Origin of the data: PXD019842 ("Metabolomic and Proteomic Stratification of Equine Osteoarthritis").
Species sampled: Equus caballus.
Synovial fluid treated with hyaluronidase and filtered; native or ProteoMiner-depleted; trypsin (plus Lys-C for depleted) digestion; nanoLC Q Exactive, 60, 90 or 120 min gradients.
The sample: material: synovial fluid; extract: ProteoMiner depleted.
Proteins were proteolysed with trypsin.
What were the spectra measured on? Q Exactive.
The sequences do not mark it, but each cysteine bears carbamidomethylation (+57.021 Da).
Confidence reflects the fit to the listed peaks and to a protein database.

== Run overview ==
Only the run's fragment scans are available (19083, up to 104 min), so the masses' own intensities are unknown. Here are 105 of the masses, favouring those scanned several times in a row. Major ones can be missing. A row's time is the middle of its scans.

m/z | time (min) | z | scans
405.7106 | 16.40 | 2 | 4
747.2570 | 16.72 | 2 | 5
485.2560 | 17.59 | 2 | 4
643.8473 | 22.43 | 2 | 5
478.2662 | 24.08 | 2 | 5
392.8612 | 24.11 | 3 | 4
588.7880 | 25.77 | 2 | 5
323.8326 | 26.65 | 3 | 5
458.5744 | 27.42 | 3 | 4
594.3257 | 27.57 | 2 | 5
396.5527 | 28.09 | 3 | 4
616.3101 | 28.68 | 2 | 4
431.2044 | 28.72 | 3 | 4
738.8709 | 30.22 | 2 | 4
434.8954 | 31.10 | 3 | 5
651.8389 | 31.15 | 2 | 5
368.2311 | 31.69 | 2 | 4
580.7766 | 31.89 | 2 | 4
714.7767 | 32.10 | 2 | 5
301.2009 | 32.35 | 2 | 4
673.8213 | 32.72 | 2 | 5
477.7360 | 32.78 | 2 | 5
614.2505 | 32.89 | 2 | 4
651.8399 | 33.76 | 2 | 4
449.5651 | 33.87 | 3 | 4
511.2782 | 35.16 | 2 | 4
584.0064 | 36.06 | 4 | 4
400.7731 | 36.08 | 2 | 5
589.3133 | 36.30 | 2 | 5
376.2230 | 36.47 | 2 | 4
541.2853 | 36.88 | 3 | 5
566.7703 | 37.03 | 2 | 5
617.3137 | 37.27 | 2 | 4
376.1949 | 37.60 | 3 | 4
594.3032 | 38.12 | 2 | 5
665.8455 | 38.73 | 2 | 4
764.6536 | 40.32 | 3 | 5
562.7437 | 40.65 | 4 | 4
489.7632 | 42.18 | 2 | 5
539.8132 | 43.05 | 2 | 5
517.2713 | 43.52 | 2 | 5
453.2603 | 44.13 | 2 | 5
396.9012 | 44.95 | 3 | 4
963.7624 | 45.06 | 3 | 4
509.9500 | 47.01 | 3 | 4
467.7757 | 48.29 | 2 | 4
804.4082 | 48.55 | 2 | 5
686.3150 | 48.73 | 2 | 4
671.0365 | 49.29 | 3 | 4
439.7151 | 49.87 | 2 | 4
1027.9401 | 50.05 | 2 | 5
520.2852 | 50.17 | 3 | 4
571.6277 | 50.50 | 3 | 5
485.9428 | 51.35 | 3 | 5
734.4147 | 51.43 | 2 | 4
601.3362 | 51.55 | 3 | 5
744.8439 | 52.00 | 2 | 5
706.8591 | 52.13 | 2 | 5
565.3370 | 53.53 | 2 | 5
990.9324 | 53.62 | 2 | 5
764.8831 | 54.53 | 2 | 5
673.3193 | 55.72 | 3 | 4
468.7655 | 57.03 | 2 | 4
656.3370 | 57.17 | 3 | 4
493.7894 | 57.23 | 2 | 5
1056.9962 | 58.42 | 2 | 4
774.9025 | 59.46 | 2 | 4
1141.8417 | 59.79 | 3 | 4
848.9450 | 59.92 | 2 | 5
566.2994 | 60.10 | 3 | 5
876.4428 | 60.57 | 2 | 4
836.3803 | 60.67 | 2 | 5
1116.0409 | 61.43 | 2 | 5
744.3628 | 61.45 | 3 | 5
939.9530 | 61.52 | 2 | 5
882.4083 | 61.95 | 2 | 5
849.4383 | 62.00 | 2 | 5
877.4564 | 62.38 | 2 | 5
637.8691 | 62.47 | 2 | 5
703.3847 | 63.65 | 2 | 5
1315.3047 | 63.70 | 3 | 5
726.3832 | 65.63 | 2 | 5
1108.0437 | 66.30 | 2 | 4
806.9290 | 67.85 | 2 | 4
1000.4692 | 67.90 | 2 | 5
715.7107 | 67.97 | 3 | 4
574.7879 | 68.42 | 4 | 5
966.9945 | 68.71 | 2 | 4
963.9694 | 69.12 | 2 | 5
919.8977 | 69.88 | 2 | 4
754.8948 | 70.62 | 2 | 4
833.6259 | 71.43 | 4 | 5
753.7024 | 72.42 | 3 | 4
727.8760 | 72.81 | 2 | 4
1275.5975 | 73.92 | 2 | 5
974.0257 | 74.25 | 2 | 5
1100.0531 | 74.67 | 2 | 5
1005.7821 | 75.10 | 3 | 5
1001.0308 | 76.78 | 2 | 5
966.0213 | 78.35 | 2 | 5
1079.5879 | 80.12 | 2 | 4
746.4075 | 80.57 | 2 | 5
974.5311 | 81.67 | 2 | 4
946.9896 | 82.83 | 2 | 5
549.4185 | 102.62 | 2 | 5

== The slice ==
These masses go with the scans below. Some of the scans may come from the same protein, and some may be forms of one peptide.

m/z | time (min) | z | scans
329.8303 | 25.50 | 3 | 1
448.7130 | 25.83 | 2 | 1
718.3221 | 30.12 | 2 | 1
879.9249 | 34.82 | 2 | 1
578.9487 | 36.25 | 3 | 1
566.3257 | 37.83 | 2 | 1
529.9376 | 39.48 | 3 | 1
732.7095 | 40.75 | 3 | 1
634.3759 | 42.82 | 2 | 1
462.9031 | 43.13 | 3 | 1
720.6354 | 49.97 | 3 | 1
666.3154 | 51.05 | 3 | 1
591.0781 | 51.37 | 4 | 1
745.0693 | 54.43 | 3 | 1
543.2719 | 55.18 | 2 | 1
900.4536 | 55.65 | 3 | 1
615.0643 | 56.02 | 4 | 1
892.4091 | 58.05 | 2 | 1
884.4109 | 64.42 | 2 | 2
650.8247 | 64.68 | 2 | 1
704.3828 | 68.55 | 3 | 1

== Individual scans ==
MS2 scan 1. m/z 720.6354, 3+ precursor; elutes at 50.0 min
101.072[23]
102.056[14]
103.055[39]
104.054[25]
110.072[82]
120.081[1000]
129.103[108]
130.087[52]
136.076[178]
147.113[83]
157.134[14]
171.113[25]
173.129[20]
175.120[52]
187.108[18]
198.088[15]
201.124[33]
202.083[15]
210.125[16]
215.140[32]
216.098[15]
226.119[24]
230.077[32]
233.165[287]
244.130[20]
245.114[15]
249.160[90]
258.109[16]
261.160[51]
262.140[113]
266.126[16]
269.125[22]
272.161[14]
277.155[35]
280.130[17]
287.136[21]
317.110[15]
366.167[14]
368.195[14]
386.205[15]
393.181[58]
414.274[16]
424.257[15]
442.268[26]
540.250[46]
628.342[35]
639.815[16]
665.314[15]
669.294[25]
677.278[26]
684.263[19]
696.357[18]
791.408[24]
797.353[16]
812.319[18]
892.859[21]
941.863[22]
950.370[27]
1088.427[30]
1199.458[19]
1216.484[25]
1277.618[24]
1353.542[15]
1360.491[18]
Best match: FLDNSTEHQCMQEFMDK [99%]
Ions assigned:
- 101.072: Q immonium
- 102.056: E immonium
- 104.054: M immonium
- 110.072: H immonium
- 120.081: F immonium
- 129.103: y1-H2O
- 130.087: y1-NH3
- 147.113: y1
- 202.083: int NS
- 230.077: int DN
- 233.165: a2
- 244.130: y2-H2O
- 245.114: y2-NH3
- 258.109: int QE
- 261.160: b2
- 262.140: y2
- 266.126: int HQ
- 317.110: int DNS
- 393.181: y3
- 540.250: y4
- 669.294: y5
- 677.278: y10²⁺
- 797.353: y6
- 892.859: y14²⁺
- 941.863: y15-NH3²⁺
- 950.370: y15²⁺
- 1088.427: y8
- 1199.458: y9-NH3
- 1216.484: y9
- 1353.542: y10

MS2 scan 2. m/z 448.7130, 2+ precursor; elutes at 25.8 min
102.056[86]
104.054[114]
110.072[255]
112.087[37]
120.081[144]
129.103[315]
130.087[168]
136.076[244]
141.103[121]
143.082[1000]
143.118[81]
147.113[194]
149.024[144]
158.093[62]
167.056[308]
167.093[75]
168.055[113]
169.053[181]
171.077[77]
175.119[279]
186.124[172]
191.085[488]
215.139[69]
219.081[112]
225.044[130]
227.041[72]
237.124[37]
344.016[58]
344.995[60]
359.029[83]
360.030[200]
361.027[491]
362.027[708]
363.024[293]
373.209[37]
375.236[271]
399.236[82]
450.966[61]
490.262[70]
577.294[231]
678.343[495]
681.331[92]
Best match: SMTSDSLR [99%]
Ions assigned:
- 104.054: M immonium
- 112.087: R-NH3 immonium
- 158.093: y1-NH3
- 175.119: y1
- 191.085: a2
- 219.081: b2
- 237.124: y4-NH3²⁺
- 375.236: y3
- 490.262: y4
- 577.294: y5
- 678.343: y6

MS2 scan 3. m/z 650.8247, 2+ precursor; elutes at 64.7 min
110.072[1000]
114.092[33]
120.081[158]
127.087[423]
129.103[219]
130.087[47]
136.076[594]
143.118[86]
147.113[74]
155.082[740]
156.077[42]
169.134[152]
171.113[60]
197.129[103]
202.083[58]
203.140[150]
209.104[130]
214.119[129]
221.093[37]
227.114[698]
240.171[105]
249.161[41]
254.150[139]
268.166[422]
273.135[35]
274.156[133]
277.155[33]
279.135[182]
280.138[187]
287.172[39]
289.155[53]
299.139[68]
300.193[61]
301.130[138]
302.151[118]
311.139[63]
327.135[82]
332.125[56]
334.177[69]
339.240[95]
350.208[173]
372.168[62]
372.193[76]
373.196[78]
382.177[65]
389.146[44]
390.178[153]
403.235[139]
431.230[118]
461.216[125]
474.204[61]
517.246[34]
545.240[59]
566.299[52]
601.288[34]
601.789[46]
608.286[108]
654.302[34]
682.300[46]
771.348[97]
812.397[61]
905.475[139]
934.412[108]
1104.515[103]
Best match: VPGLYYFAYHA [99%]
Ions assigned:
- 110.072: H immonium
- 120.081: F immonium
- 136.076: Y immonium
- 169.134: a2
- 197.129: b2
- 209.104: y2-H2O
- 227.114: y2
- 254.150: b3
- 268.166: int PGL
- 334.177: int GLY
- 372.168: y3-H2O
- 382.177: int YFA
- 390.178: y3
- 431.230: int PGLY
- 461.216: y4
- 474.204: int YYF
- 545.240: int YYFA
- 601.288: y10²⁺
- 601.789: y10²⁺ iso1
- 608.286: y5
- 771.348: y6
- 934.412: y7
- 1104.515: y9

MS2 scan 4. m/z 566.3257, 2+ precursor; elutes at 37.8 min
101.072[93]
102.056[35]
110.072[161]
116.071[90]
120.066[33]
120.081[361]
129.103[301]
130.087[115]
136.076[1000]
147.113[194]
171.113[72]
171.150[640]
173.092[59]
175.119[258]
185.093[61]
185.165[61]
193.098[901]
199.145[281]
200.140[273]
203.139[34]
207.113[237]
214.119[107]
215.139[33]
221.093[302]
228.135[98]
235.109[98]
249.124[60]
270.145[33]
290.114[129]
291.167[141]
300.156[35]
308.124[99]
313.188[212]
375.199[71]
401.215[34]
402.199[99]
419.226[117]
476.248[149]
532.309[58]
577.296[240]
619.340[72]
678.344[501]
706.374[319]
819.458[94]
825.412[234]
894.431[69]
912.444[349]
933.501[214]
Best match: VVNISSLQGSK [99%]
Ions assigned:
- 101.072: Q immonium
- 129.103: y1-H2O
- 130.087: y1-NH3
- 147.113: y1
- 171.150: a2
- 199.145: b2
- 291.167: y3
- 313.188: b3
- 401.215: y4-H2O
- 402.199: y4-NH3
- 419.226: y4
- 532.309: y5
- 619.340: y6
- 706.374: y7
- 819.458: y8
- 933.501: y9
Probable co-eluting peptide: GYSFTTTAER (2+), giving y1 175.119, b2 221.093, b3 308.124, y3 375.199, y4 476.248, y5 577.296, y6 678.344, y7 825.412, y8 912.444

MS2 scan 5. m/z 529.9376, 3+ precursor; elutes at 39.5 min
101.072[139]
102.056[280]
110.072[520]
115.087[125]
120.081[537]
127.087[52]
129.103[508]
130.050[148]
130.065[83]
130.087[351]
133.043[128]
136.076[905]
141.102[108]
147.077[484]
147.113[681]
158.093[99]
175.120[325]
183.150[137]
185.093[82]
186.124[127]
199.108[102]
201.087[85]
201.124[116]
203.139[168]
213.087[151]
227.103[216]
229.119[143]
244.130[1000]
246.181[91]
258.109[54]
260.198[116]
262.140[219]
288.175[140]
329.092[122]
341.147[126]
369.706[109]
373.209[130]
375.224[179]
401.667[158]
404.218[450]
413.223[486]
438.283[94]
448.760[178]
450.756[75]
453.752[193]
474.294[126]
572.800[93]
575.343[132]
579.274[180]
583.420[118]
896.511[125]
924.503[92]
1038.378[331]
Best match: RPAIHYSVYGEAPQ [99%]
Ions assigned:
- 101.072: Q immonium
- 102.056: E immonium
- 110.072: H immonium
- 130.050: y1-NH3
- 136.076: Y immonium
- 147.077: y1
- 201.087: int EA
- 227.103: y2-NH3
- 244.130: y2
- 258.109: int GEA
- 288.175: b5²⁺
- 369.706: b6²⁺
- 404.218: b7-H2O²⁺
- 413.223: b7²⁺
- 438.283: b4
- 453.752: b8-H2O²⁺
- 572.800: b10²⁺
- 575.343: b5
- 896.511: a8
- 924.503: b8

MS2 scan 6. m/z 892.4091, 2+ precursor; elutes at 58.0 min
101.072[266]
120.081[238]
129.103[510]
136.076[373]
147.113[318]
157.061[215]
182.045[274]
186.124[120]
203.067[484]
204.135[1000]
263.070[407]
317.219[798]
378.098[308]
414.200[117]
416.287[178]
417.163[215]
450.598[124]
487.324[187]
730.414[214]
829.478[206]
Best match: SDVDM(ox)DFEVENAVLGK [99%]
Ions assigned:
- 120.081: F immonium
- 129.103: y1-H2O
- 147.113: y1
- 186.124: y2-H2O
- 203.067: b2
- 204.135: y2
- 263.070: int DM(ox)
- 317.219: y3
- 378.098: int DM(ox)D
- 414.200: int VENA
- 416.287: y4
- 417.163: b4
- 487.324: y5
- 730.414: y7
- 829.478: y8

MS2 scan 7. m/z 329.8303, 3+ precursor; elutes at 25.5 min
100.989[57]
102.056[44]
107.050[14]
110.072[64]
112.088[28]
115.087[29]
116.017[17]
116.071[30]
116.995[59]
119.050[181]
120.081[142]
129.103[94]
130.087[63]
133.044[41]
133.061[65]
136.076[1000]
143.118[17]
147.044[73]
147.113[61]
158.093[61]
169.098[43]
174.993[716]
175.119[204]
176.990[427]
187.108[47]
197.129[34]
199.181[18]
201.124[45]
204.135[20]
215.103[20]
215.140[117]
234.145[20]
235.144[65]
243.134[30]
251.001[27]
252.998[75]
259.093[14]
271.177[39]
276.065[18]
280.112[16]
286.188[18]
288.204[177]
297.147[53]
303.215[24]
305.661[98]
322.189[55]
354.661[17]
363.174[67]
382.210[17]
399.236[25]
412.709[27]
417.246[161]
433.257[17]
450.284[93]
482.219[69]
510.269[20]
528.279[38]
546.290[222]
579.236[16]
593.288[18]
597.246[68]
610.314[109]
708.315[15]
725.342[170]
Best match: YVDCFRK [99%]
Ions assigned:
- 112.088: R-NH3 immonium
- 120.081: F immonium
- 129.103: y1-H2O
- 130.087: y1-NH3
- 133.044: C(cam) immonium
- 136.076: Y immonium
- 147.113: y1
- 235.144: a2
- 286.188: y2-NH3
- 297.147: y4-NH3²⁺
- 303.215: y2
- 305.661: y4²⁺
- 354.661: y5-NH3²⁺
- 363.174: y5²⁺
- 412.709: y6²⁺
- 433.257: y3-NH3
- 450.284: y3
- 579.236: int DCFR
- 593.288: y4-NH3
- 610.314: y4
- 708.315: y5-NH3
- 725.342: y5

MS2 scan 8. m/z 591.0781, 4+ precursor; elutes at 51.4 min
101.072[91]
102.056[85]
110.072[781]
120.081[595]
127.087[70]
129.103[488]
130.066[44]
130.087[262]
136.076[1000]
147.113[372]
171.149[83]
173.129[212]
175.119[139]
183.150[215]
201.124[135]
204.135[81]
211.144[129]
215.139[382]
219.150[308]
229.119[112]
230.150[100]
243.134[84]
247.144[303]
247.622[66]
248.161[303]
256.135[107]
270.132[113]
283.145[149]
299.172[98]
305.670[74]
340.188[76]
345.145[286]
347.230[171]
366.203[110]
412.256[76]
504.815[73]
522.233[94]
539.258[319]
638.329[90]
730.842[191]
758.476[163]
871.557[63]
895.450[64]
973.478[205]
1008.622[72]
Best match: KDGTHVVETVDATHIGQLIVTK [90%]
Ions assigned:
- 101.072: Q immonium
- 102.056: E immonium
- 110.072: H immonium
- 129.103: y1-H2O
- 130.087: y1-NH3
- 147.113: y1
- 230.150: y2-H2O
- 248.161: y2
- 270.132: b5²⁺
- 299.172: int IGQ
- 347.230: y3
- 412.256: int IGQL
- 504.815: y9²⁺
- 522.233: b5-NH3
- 539.258: b5
- 638.329: b6
- 758.476: y7
- 871.557: y8
- 1008.622: y9

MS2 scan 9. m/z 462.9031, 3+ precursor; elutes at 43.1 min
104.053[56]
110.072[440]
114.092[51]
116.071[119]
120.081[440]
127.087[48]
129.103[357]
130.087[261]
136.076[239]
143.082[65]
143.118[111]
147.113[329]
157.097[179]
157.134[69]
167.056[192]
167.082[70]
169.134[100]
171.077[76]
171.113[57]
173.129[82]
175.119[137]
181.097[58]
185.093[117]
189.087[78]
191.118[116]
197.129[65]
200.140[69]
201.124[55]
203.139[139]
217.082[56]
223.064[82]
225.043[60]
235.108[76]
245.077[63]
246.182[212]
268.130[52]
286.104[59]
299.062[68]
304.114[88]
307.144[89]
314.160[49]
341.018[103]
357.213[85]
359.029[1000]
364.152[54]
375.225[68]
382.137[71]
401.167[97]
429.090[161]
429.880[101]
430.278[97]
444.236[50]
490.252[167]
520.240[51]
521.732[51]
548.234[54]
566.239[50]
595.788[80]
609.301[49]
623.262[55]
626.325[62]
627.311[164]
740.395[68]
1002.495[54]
Best match: VPSTDFLHN(deam)EVK [99%]
Ions assigned:
- 110.072: H immonium
- 120.081: F immonium
- 129.103: y1-H2O
- 130.087: y1-NH3
- 147.113: y1
- 169.134: a2
- 197.129: b2
- 246.182: y2
- 286.104: int STD-H2O
- 304.114: int STD
- 314.160: y5²⁺
- 357.213: y3-H2O
- 364.152: int TDF
- 375.225: y3
- 382.137: int HN(deam)E
- 401.167: int PSTD
- 429.880: y11³⁺
- 444.236: y7²⁺
- 490.252: y4
- 548.234: int PSTDF
- 595.788: y10²⁺
- 609.301: y5-H2O
- 627.311: y5
- 740.395: y6
- 1002.495: y8

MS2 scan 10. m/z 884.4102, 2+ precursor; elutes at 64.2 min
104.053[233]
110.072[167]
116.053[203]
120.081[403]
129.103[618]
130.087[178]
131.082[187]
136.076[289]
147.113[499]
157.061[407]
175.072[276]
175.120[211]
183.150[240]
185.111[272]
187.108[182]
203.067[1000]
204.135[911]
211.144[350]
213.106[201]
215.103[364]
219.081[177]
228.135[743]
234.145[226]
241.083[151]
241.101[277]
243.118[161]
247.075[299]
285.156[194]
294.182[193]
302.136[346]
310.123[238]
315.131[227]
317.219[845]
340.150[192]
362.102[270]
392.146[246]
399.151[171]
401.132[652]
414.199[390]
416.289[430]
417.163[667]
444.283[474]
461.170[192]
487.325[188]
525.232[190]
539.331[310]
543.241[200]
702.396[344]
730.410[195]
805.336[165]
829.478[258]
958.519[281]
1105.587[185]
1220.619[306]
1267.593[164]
Against scan 6, the neutral mass is about 16.00 Da lighter. Shared peaks include that scan's b4, y1, y2, y3, y4, y5, y7 and y8.
Best match: SDVDMDFEVENAVLGK [99%]
Ions assigned:
- 104.053: M immonium
- 120.081: F immonium
- 129.103: y1-H2O
- 130.087: y1-NH3
- 147.113: y1
- 175.072: a2
- 187.108: y2-NH3
- 203.067: b2
- 204.135: y2
- 215.103: int DV
- 219.081: int DM-CO
- 247.075: int DM
- 285.156: int NAV
- 302.136: b3
- 315.131: int ENA
- 317.219: y3
- 362.102: int DMD
- 392.146: int DFE
- 399.151: b4-H2O
- 414.199: int VENA
- 416.289: y4
- 417.163: b4
- 461.170: int DVDM
- 487.325: y5
- 730.410: y7
- 829.478: y8
- 958.519: y9
- 1105.587: y10
- 1220.619: y11

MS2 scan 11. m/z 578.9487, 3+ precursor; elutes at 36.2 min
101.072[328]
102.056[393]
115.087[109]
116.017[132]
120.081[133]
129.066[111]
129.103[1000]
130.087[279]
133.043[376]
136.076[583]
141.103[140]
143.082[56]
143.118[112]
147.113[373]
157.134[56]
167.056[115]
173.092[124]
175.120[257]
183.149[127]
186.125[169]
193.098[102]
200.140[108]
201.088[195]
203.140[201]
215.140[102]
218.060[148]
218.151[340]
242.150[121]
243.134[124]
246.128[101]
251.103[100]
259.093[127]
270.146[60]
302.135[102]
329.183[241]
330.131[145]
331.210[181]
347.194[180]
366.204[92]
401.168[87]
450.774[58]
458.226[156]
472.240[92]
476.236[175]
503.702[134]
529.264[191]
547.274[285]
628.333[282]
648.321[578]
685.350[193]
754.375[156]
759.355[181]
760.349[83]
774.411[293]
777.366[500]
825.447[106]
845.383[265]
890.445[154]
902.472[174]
Best match: KVEDGVGCLETAEEAK [99%]
Ions assigned:
- 102.056: E immonium
- 129.103: y1-H2O
- 130.087: y1-NH3
- 133.043: C(cam) immonium
- 147.113: y1
- 200.140: y2-H2O
- 218.151: y2
- 302.135: int ETA
- 329.183: y3-H2O
- 330.131: int AEE
- 347.194: y3
- 401.168: int VEDG
- 458.226: y4-H2O
- 472.240: b4
- 476.236: y4
- 529.264: b5
- 547.274: y5
- 628.333: b6
- 648.321: y6
- 685.350: b7
- 777.366: y7
- 845.383: b8
- 890.445: y8

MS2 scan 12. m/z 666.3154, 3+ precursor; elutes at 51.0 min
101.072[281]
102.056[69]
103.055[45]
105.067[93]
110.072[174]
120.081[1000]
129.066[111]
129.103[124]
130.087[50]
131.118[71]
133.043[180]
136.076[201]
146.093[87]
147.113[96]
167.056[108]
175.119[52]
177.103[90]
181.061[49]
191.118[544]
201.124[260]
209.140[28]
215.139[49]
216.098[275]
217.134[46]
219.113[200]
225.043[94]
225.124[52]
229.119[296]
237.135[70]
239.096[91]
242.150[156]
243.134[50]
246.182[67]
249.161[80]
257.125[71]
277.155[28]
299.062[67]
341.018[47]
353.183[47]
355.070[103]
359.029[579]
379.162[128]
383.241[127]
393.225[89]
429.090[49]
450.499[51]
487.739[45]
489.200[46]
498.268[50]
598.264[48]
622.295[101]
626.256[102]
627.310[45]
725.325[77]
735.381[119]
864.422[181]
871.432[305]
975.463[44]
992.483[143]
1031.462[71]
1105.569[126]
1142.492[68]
Best match: AFSQYLQQCPFEDHVK [99%]
Ions assigned:
- 101.072: Q immonium
- 102.056: E immonium
- 110.072: H immonium
- 120.081: F immonium
- 129.103: y1-H2O
- 130.087: y1-NH3
- 133.043: C(cam) immonium
- 136.076: Y immonium
- 147.113: y1
- 191.118: a2
- 219.113: b2
- 246.182: y2
- 379.162: int SQY
- 383.241: y3
- 489.200: int PFED
- 498.268: y4
- 626.256: int PFEDH
- 627.310: y5
- 725.325: int PFEDHV
- 871.432: y7
- 1031.462: y8
- 1142.492: y9-NH3

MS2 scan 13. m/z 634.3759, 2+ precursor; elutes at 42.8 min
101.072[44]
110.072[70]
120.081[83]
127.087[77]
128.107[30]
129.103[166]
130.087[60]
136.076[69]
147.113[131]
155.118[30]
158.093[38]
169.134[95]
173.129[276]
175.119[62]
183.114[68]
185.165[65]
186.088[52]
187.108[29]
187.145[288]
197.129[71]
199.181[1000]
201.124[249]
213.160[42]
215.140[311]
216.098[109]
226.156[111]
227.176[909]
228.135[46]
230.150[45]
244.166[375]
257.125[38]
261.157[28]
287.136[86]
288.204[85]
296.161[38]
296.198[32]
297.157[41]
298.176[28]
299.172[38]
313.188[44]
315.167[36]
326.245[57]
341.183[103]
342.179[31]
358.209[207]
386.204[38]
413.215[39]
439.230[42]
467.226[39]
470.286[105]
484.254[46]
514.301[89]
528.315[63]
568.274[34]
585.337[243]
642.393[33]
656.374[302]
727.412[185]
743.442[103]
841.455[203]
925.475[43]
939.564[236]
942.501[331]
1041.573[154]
Best match: LLVTNAAGGLNPK [99%]
Ions assigned:
- 129.103: y1-H2O
- 130.087: y1-NH3
- 147.113: y1
- 158.093: int NA-CO
- 173.129: int VT-CO
- 183.114: int VT-H2O
- 185.165: int LV-CO
- 186.088: int NA
- 199.181: a2
- 201.124: int VT
- 213.160: int LV
- 216.098: int TN
- 226.156: y2-H2O
- 227.176: b2
- 228.135: int LN
- 244.166: y2
- 257.125: int NAA
- 287.136: int TNA
- 297.157: int VTN-H2O
- 299.172: int AGGL
- 315.167: int VTN
- 326.245: b3
- 341.183: y3-NH3
- 342.179: int GGLN
- 358.209: y3
- 386.204: int VTNA
- 528.315: y5
- 585.337: y6
- 656.374: y7
- 727.412: y8
- 841.455: y9
- 925.475: y10-NH3
- 942.501: y10
- 1041.573: y11

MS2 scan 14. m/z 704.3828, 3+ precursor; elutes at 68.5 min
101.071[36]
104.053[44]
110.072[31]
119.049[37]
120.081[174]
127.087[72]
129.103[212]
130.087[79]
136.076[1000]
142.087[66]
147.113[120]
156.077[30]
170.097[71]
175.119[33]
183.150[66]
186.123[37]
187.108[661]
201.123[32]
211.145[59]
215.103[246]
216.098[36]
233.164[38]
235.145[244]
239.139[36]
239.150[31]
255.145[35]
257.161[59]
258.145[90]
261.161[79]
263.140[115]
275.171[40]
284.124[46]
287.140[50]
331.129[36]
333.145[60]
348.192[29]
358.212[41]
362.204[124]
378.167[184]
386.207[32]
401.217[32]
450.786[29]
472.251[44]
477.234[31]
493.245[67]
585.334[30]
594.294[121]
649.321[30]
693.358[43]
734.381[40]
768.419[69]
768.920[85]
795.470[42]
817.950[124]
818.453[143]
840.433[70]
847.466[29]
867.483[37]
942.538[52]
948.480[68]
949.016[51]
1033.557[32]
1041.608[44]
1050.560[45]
Best match: DVYVVTDRIPIFVTMSQK [99%]
Ions assigned:
- 101.071: Q immonium
- 104.053: M immonium
- 120.081: F immonium
- 129.103: y1-H2O
- 130.087: y1-NH3
- 136.076: Y immonium
- 147.113: y1
- 183.150: int IP-CO
- 187.108: a2
- 201.123: int VT
- 211.145: int IP
- 215.103: b2
- 216.098: int SQ
- 233.164: int IF-CO
- 235.145: int VY-CO
- 257.161: y2-H2O
- 258.145: y2-NH3
- 261.161: int IF
- 263.140: int VY
- 275.171: y2
- 348.192: int FVT
- 358.212: int PIF
- 362.204: y3
- 378.167: b3
- 472.251: int VTDR
- 477.234: b4
- 493.245: y4
- 594.294: y5
- 693.358: y6
- 768.419: y13²⁺
- 768.920: y13²⁺ iso1
- 817.950: y14²⁺
- 818.453: y14²⁺ iso1
- 840.433: y7
- 867.483: y15²⁺
- 948.480: b8
- 949.016: y16²⁺
- 1050.560: y9

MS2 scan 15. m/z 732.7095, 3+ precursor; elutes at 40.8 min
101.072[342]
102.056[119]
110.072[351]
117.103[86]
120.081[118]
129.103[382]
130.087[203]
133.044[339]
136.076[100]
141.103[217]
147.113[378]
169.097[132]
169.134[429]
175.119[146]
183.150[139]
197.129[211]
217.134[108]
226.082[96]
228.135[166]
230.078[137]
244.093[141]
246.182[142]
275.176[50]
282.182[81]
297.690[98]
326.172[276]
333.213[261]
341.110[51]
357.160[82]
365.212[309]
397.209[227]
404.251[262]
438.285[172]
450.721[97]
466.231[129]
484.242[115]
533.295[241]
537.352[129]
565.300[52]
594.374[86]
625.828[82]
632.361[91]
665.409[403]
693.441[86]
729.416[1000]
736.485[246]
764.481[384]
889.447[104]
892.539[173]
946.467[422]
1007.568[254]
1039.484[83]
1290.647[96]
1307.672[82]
Best match: APLRVQVQDNEGCPVEASVK [99%]
Ions assigned:
- 101.072: Q immonium
- 102.056: E immonium
- 129.103: y1-H2O
- 130.087: y1-NH3
- 133.044: C(cam) immonium
- 141.103: a2
- 147.113: y1
- 169.097: b2
- 169.134: int PV-CO
- 197.129: int PV
- 228.135: int VQ
- 230.078: int DN
- 244.093: int QD
- 246.182: y2
- 282.182: b3
- 326.172: int PVE
- 333.213: y3
- 357.160: int CPV
- 365.212: y7²⁺
- 397.209: int PVEA
- 404.251: y4
- 438.285: b4
- 484.242: int PVEAS
- 533.295: y5
- 537.352: b5
- 594.374: int PLRVQ
- 625.828: b11²⁺
- 632.361: y6
- 665.409: b6
- 693.441: int PLRVQV
- 729.416: y7
- 736.485: a7
- 764.481: b7
- 889.447: y8
- 892.539: b8
- 946.467: y9
- 1007.568: b9
- 1290.647: b12-NH3
- 1307.672: b12

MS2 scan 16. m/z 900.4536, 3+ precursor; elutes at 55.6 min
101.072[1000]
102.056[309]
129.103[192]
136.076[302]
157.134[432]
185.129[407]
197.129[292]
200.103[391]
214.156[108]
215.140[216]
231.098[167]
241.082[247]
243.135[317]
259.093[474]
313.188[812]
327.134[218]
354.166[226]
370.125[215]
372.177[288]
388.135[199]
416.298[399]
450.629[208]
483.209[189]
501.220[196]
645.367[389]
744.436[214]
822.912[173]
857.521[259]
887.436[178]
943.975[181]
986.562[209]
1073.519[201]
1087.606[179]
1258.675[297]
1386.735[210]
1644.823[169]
Best match: IAQLEEELEEEQGNTELVNDRLK [99%]
Ions assigned:
- 101.072: Q immonium
- 102.056: E immonium
- 129.103: y1-H2O
- 157.134: a2
- 185.129: b2
- 200.103: int AQ
- 215.140: int LE-CO
- 231.098: int TE
- 241.082: int EE-H2O
- 243.135: int LE
- 259.093: int EE
- 313.188: b3
- 354.166: int LEE-H2O
- 370.125: int EEE-H2O
- 372.177: int LEE
- 388.135: int EEE
- 416.298: y3
- 501.220: int LEEE
- 645.367: y5
- 744.436: y6
- 822.912: y14²⁺
- 857.521: y7
- 887.436: y15²⁺
- 943.975: y16²⁺
- 986.562: y8
- 1087.606: y9
- 1258.675: y11
- 1386.735: y12
- 1644.823: y14

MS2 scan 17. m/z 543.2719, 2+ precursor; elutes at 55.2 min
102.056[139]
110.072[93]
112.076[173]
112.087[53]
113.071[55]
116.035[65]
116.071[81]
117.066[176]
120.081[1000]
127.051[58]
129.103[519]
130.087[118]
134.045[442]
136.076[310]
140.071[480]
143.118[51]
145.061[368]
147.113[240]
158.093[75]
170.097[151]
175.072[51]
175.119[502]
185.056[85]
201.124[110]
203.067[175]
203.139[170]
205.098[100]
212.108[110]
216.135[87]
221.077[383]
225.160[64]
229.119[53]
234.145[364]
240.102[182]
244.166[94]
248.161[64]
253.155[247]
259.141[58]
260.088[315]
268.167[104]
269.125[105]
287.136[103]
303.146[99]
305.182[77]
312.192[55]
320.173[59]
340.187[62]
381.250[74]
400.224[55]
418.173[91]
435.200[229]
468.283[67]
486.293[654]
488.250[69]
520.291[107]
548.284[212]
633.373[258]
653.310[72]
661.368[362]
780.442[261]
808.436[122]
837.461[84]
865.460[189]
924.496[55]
Best match: YRDLLFGSD [99%]
Ions assigned:
- 112.087: R-NH3 immonium
- 116.035: y1-H2O
- 120.081: F immonium
- 134.045: y1
- 136.076: Y immonium
- 203.067: y2-H2O
- 221.077: y2
- 260.088: y3-H2O
- 303.146: b2-NH3
- 320.173: b2
- 418.173: b3-NH3
- 435.200: b3
- 520.291: a4
- 548.284: b4
- 633.373: a5
- 661.368: b5
- 780.442: a6
- 808.436: b6
- 837.461: a7
- 865.460: b7

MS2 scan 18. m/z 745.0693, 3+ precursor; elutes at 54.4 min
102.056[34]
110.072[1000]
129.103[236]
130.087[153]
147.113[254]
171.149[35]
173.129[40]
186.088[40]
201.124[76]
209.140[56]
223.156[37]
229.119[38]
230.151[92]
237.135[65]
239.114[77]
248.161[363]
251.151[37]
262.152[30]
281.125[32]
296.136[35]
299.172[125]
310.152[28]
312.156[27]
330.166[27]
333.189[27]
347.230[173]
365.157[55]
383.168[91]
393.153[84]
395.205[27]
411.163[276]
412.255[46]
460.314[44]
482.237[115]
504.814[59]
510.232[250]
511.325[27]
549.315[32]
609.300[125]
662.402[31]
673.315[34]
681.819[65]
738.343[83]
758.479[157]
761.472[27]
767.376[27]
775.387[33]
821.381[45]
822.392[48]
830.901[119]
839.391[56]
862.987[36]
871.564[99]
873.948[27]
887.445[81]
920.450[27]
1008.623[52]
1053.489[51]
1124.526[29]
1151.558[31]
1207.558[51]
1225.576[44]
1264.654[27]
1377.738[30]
Against scan 8, this peptide measures about 128.10 Da lighter. Shared peaks include that scan's y1, y2, y3, y7, y8, y9 and y9²⁺. Shifted by that mass: scan 8's b5 to 411.163 (b4 here), b6 to 510.232 (b5 here).
Best match: DGTHVVETVDATHIGQLIVTK [99%]
Ions assigned:
- 102.056: E immonium
- 110.072: H immonium
- 129.103: y1-H2O
- 130.087: y1-NH3
- 147.113: y1
- 173.129: int TV-CO
- 186.088: int GQ
- 201.124: int TV
- 209.140: int HV-CO
- 223.156: int HI-CO
- 229.119: int VE
- 230.151: y2-H2O
- 237.135: int HV
- 239.114: int TH
- 248.161: y2
- 251.151: int HI
- 296.136: int GTH
- 299.172: int IGQ
- 310.152: int ATH
- 312.156: int VET-H2O
- 330.166: int VET
- 347.230: y3
- 383.168: a4
- 393.153: b4-H2O
- 395.205: int GTHV
- 411.163: b4
- 412.255: int IGQL
- 460.314: y4
- 482.237: a5
- 504.814: y9²⁺
- 510.232: b5
- 609.300: b6
- 681.819: b13²⁺
- 738.343: b7
- 758.479: y7
- 821.381: b8-H2O
- 822.392: b16-NH3²⁺
- 830.901: b16²⁺
- 839.391: b8
- 871.564: y8
- 887.445: b17²⁺
- 920.450: b9-H2O
- 1008.623: y9
- 1053.489: b10
- 1124.526: b11
- 1207.558: b12-H2O
- 1225.576: b12

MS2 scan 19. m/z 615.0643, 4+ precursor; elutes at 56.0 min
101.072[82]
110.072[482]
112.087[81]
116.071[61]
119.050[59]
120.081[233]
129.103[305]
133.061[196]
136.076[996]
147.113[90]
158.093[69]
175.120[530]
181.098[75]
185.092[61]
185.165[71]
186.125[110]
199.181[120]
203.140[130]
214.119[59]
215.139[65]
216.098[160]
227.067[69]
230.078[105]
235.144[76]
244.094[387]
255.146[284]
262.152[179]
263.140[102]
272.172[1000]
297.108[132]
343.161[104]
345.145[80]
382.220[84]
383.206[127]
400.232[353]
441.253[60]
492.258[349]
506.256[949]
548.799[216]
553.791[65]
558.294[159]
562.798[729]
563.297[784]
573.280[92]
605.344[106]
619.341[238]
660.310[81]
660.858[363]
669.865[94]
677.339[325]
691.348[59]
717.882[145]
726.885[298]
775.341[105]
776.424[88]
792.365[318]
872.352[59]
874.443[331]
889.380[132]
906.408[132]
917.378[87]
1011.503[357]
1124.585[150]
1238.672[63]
Best match: DQVIRFDHLITNVNDNYQPR [99%]
Ions assigned:
- 101.072: Q immonium
- 110.072: H immonium
- 112.087: R-NH3 immonium
- 120.081: F immonium
- 136.076: Y immonium
- 158.093: y1-NH3
- 175.120: y1
- 186.125: int NV-CO
- 214.119: int NV
- 215.139: int IT
- 216.098: a2
- 227.067: b2-NH3
- 230.078: int ND
- 244.094: b2
- 255.146: y2-NH3
- 272.172: y2
- 343.161: b3
- 382.220: y3-H2O
- 383.206: y3-NH3
- 400.232: y3
- 506.256: b8²⁺
- 553.791: b9-H2O²⁺
- 562.798: b9²⁺
- 563.297: y4
- 619.341: b10²⁺
- 660.310: y5-NH3
- 660.858: b11-H2O²⁺
- 669.865: b11²⁺
- 677.339: y5
- 717.882: b12-H2O²⁺
- 726.885: b12²⁺
- 775.341: y6-NH3
- 776.424: b13²⁺
- 792.365: y6
- 874.443: b7
- 889.380: y7-NH3
- 906.408: y7
- 1011.503: b8
- 1124.585: b9

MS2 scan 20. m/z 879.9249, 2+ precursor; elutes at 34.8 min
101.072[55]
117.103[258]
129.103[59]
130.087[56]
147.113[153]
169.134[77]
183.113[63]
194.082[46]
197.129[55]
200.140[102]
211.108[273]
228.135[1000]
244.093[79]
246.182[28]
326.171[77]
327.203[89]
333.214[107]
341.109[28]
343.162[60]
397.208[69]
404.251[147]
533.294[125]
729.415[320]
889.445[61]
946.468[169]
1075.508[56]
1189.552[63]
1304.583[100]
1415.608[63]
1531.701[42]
Compared with scan 15, this peptide measures about 437.27 Da lighter. Recurring here: that scan's y1, y2, y3, y4, y5, y7, y8 and y9. Moved by the same mass: scan 15's b6 to 228.135 (b2 here), b7 to 327.203 (b3 here).
Best match: VQVQDNEGCPVEASVK [99%]
Ions assigned:
- 101.072: Q immonium
- 129.103: y1-H2O
- 130.087: y1-NH3
- 147.113: y1
- 169.134: int PV-CO
- 197.129: int PV
- 200.140: a2
- 211.108: b2-NH3
- 228.135: b2
- 244.093: int QD
- 246.182: y2
- 326.171: int PVE
- 327.203: b3
- 333.214: y3
- 343.162: int VQD
- 397.208: int PVEA
- 404.251: y4
- 533.294: y5
- 729.415: y7
- 889.445: y8
- 946.468: y9
- 1075.508: y10
- 1189.552: y11
- 1304.583: y12
- 1415.608: y13-NH3
- 1531.701: y14

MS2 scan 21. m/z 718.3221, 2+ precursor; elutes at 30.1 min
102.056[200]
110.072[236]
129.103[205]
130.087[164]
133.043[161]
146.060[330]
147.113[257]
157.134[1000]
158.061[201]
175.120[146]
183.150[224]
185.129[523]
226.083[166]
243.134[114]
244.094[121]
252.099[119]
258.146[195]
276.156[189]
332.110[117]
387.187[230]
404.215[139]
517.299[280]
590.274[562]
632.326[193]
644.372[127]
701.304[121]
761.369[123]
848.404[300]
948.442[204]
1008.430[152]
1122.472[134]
Best match: ALENCSEDLQEK [99%]
Ions assigned:
- 102.056: E immonium
- 129.103: y1-H2O
- 130.087: y1-NH3
- 133.043: C(cam) immonium
- 147.113: y1
- 157.134: a2
- 185.129: b2
- 226.083: int EN-H2O
- 243.134: int LE
- 244.094: int EN
- 258.146: y2-H2O
- 276.156: y2
- 332.110: int SED
- 387.187: y3-NH3
- 404.215: y3
- 517.299: y4
- 632.326: y5
- 761.369: y6
- 848.404: y7
- 1008.430: y8
- 1122.472: y9

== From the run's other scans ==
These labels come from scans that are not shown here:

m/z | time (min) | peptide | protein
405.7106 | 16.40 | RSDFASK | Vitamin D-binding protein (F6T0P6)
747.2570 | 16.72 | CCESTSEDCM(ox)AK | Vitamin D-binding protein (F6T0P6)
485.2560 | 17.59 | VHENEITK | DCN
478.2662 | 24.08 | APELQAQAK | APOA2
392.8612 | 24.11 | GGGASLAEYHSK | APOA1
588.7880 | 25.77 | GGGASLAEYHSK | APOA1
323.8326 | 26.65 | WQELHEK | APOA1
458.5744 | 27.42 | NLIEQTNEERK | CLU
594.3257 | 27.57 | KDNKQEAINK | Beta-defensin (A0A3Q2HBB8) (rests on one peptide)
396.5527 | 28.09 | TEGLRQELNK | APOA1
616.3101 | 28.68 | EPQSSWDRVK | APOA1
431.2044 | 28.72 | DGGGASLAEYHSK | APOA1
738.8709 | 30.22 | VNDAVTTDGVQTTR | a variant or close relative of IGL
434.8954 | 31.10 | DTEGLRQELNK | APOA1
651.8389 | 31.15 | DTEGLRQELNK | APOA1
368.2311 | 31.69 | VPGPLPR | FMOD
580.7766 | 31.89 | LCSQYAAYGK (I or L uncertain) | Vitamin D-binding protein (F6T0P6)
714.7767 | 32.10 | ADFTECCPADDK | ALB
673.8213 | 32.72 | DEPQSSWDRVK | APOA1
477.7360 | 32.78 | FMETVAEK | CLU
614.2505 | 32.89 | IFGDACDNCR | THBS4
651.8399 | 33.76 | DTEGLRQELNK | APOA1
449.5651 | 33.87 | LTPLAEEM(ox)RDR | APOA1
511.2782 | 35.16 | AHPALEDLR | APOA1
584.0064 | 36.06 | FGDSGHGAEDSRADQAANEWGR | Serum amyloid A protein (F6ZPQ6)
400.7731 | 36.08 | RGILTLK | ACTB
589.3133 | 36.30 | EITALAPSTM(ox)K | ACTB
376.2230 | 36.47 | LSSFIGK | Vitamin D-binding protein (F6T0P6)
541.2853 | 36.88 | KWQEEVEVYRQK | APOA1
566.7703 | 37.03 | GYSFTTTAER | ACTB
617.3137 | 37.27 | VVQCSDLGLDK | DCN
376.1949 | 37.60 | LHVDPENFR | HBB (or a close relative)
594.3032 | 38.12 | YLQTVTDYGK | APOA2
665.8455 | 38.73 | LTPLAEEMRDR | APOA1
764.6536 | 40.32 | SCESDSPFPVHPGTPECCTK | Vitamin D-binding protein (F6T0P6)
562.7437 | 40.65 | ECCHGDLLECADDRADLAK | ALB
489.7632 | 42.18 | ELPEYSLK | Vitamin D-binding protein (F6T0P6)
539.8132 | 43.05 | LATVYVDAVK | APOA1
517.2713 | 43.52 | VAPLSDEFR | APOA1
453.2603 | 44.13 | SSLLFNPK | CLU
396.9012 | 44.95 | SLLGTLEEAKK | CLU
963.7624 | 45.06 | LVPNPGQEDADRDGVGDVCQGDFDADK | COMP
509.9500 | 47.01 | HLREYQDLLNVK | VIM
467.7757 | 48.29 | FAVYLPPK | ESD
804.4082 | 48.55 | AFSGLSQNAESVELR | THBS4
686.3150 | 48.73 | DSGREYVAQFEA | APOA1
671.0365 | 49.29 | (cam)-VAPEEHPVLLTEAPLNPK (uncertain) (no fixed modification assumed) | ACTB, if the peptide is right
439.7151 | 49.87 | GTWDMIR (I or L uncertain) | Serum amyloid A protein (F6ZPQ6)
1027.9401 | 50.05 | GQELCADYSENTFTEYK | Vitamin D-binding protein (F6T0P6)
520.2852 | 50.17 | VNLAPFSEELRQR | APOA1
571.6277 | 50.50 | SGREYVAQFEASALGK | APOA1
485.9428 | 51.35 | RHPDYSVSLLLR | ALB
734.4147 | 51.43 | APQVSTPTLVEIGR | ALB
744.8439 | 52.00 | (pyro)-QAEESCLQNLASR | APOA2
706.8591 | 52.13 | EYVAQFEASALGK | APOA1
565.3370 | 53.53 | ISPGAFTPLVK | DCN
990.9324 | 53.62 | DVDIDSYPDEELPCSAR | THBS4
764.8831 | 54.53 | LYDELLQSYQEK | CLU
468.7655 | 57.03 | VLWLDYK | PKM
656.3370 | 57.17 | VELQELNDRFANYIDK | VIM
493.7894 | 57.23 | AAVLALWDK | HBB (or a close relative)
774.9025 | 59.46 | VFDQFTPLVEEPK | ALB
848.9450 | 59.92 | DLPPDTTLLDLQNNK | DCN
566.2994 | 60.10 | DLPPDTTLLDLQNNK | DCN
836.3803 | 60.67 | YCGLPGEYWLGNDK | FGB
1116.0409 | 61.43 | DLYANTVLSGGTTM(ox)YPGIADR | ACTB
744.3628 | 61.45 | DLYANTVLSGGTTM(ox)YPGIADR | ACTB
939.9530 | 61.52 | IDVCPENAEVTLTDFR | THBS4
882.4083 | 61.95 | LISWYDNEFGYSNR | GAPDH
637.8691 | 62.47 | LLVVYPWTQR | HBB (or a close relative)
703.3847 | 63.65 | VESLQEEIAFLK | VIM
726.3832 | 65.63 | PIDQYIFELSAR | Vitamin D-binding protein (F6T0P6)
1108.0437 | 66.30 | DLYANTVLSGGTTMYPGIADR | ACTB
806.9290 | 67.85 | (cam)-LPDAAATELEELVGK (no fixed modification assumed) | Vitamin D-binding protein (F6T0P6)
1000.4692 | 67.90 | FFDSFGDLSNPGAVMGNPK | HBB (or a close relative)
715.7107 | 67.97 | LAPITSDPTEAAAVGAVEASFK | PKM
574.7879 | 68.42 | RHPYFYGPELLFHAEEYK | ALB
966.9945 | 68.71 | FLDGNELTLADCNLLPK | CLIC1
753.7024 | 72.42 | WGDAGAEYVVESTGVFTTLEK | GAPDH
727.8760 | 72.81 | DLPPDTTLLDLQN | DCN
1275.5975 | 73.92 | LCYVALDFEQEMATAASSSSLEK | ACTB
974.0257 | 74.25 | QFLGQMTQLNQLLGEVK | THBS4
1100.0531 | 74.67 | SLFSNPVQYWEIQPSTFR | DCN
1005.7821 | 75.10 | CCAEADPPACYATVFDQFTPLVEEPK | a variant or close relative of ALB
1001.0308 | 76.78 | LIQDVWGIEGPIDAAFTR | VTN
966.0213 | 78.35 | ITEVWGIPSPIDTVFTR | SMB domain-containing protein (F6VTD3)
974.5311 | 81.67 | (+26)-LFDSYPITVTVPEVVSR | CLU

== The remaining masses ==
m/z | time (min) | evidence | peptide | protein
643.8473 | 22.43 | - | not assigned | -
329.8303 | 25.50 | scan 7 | YVDCFRK | HNMT
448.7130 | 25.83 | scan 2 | SMTSDSLR | F13A1
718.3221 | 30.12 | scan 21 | ALENCSEDLQEK | Carbonyl reductase 3 (A0A3Q2GWW8)
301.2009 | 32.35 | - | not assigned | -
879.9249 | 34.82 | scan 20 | VQVQDNEGCPVEASVK | FLNA
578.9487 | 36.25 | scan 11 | KVEDGVGCLETAEEAK | MYH9
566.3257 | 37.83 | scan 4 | VVNISSLQGSK | Carbonyl reductase 3 (A0A3Q2GWW8)
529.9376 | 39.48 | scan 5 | RPAIHYSVYGEAPQ | SMB domain-containing protein (F6VTD3)
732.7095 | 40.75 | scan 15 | APLRVQVQDNEGCPVEASVK | FLNA
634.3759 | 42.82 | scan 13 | LLVTNAAGGLNPK | Purine nucleoside phosphorylase (F7AZD1)
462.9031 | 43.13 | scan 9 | VPSTDFLHN(deam)EVK | SMB domain-containing protein (F6VTD3)
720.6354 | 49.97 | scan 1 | FLDNSTEHQCMQEFMDK | HNMT
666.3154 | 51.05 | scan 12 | AFSQYLQQCPFEDHVK | ALB
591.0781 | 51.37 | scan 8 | KDGTHVVETVDATHIGQLIVTK | F13A1
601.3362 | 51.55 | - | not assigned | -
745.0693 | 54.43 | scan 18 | DGTHVVETVDATHIGQLIVTK | F13A1
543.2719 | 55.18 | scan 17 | YRDLLFGSD | HEXA
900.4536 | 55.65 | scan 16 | IAQLEEELEEEQGNTELVNDRLK | MYH9
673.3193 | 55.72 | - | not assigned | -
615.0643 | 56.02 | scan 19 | DQVIRFDHLITNVNDNYQPR | C1QB
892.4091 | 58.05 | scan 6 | SDVDM(ox)DFEVENAVLGK | F13A1
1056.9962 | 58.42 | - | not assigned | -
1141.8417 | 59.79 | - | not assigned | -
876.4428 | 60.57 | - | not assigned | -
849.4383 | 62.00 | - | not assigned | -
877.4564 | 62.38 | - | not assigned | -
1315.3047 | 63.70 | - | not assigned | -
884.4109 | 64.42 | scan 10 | SDVDMDFEVENAVLGK | F13A1
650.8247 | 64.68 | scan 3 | VPGLYYFAYHA | C1QB
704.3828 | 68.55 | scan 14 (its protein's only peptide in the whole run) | DVYVVTDRIPIFVTMSQK | GPNMB (rests on one peptide)
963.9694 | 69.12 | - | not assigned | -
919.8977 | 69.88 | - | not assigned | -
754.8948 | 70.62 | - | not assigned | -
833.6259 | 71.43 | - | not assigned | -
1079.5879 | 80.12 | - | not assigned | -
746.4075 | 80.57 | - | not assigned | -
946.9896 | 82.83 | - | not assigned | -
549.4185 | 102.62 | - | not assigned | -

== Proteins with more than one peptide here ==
- Scans 1 and 7: 2 peptides of Histamine N-methyltransferase (HNMT, F7ATK9). These scans cover residues 15-38 of its 292 residues.
- Scans 2, 6, 8, 10 and 18: 4 peptides of Coagulation factor XIII A chain (F13A1, F6UZI2). These scans cover residues 447-468, 517-532 and 709-716 of its 732 residues.
- Scans 3 and 19: 2 peptides of Adiponectin A (C1QB, F7BUV8). These scans cover residues 136-155 and 163-173 of its 252 residues.
- Scans 4 and 21: 2 peptides of Carbonyl reductase 3 (A0A3Q2GWW8). These scans cover residues 146-168 of its 313 residues.
- Scans 5 and 9: 2 peptides of SMB domain-containing protein (F6VTD3). These scans cover residues 251-264 and 297-308 of its 374 residues.
- Scans 11 and 16: 2 peptides of Myosin-9 (MYH9, F6X485). These scans cover residues 1393-1408 and 1752-1774 of its 1981 residues.
- Scans 15 and 20: 2 peptides of Filamin A (FLNA, F7BH02). These scans cover residues 705-724 of its 2647 residues.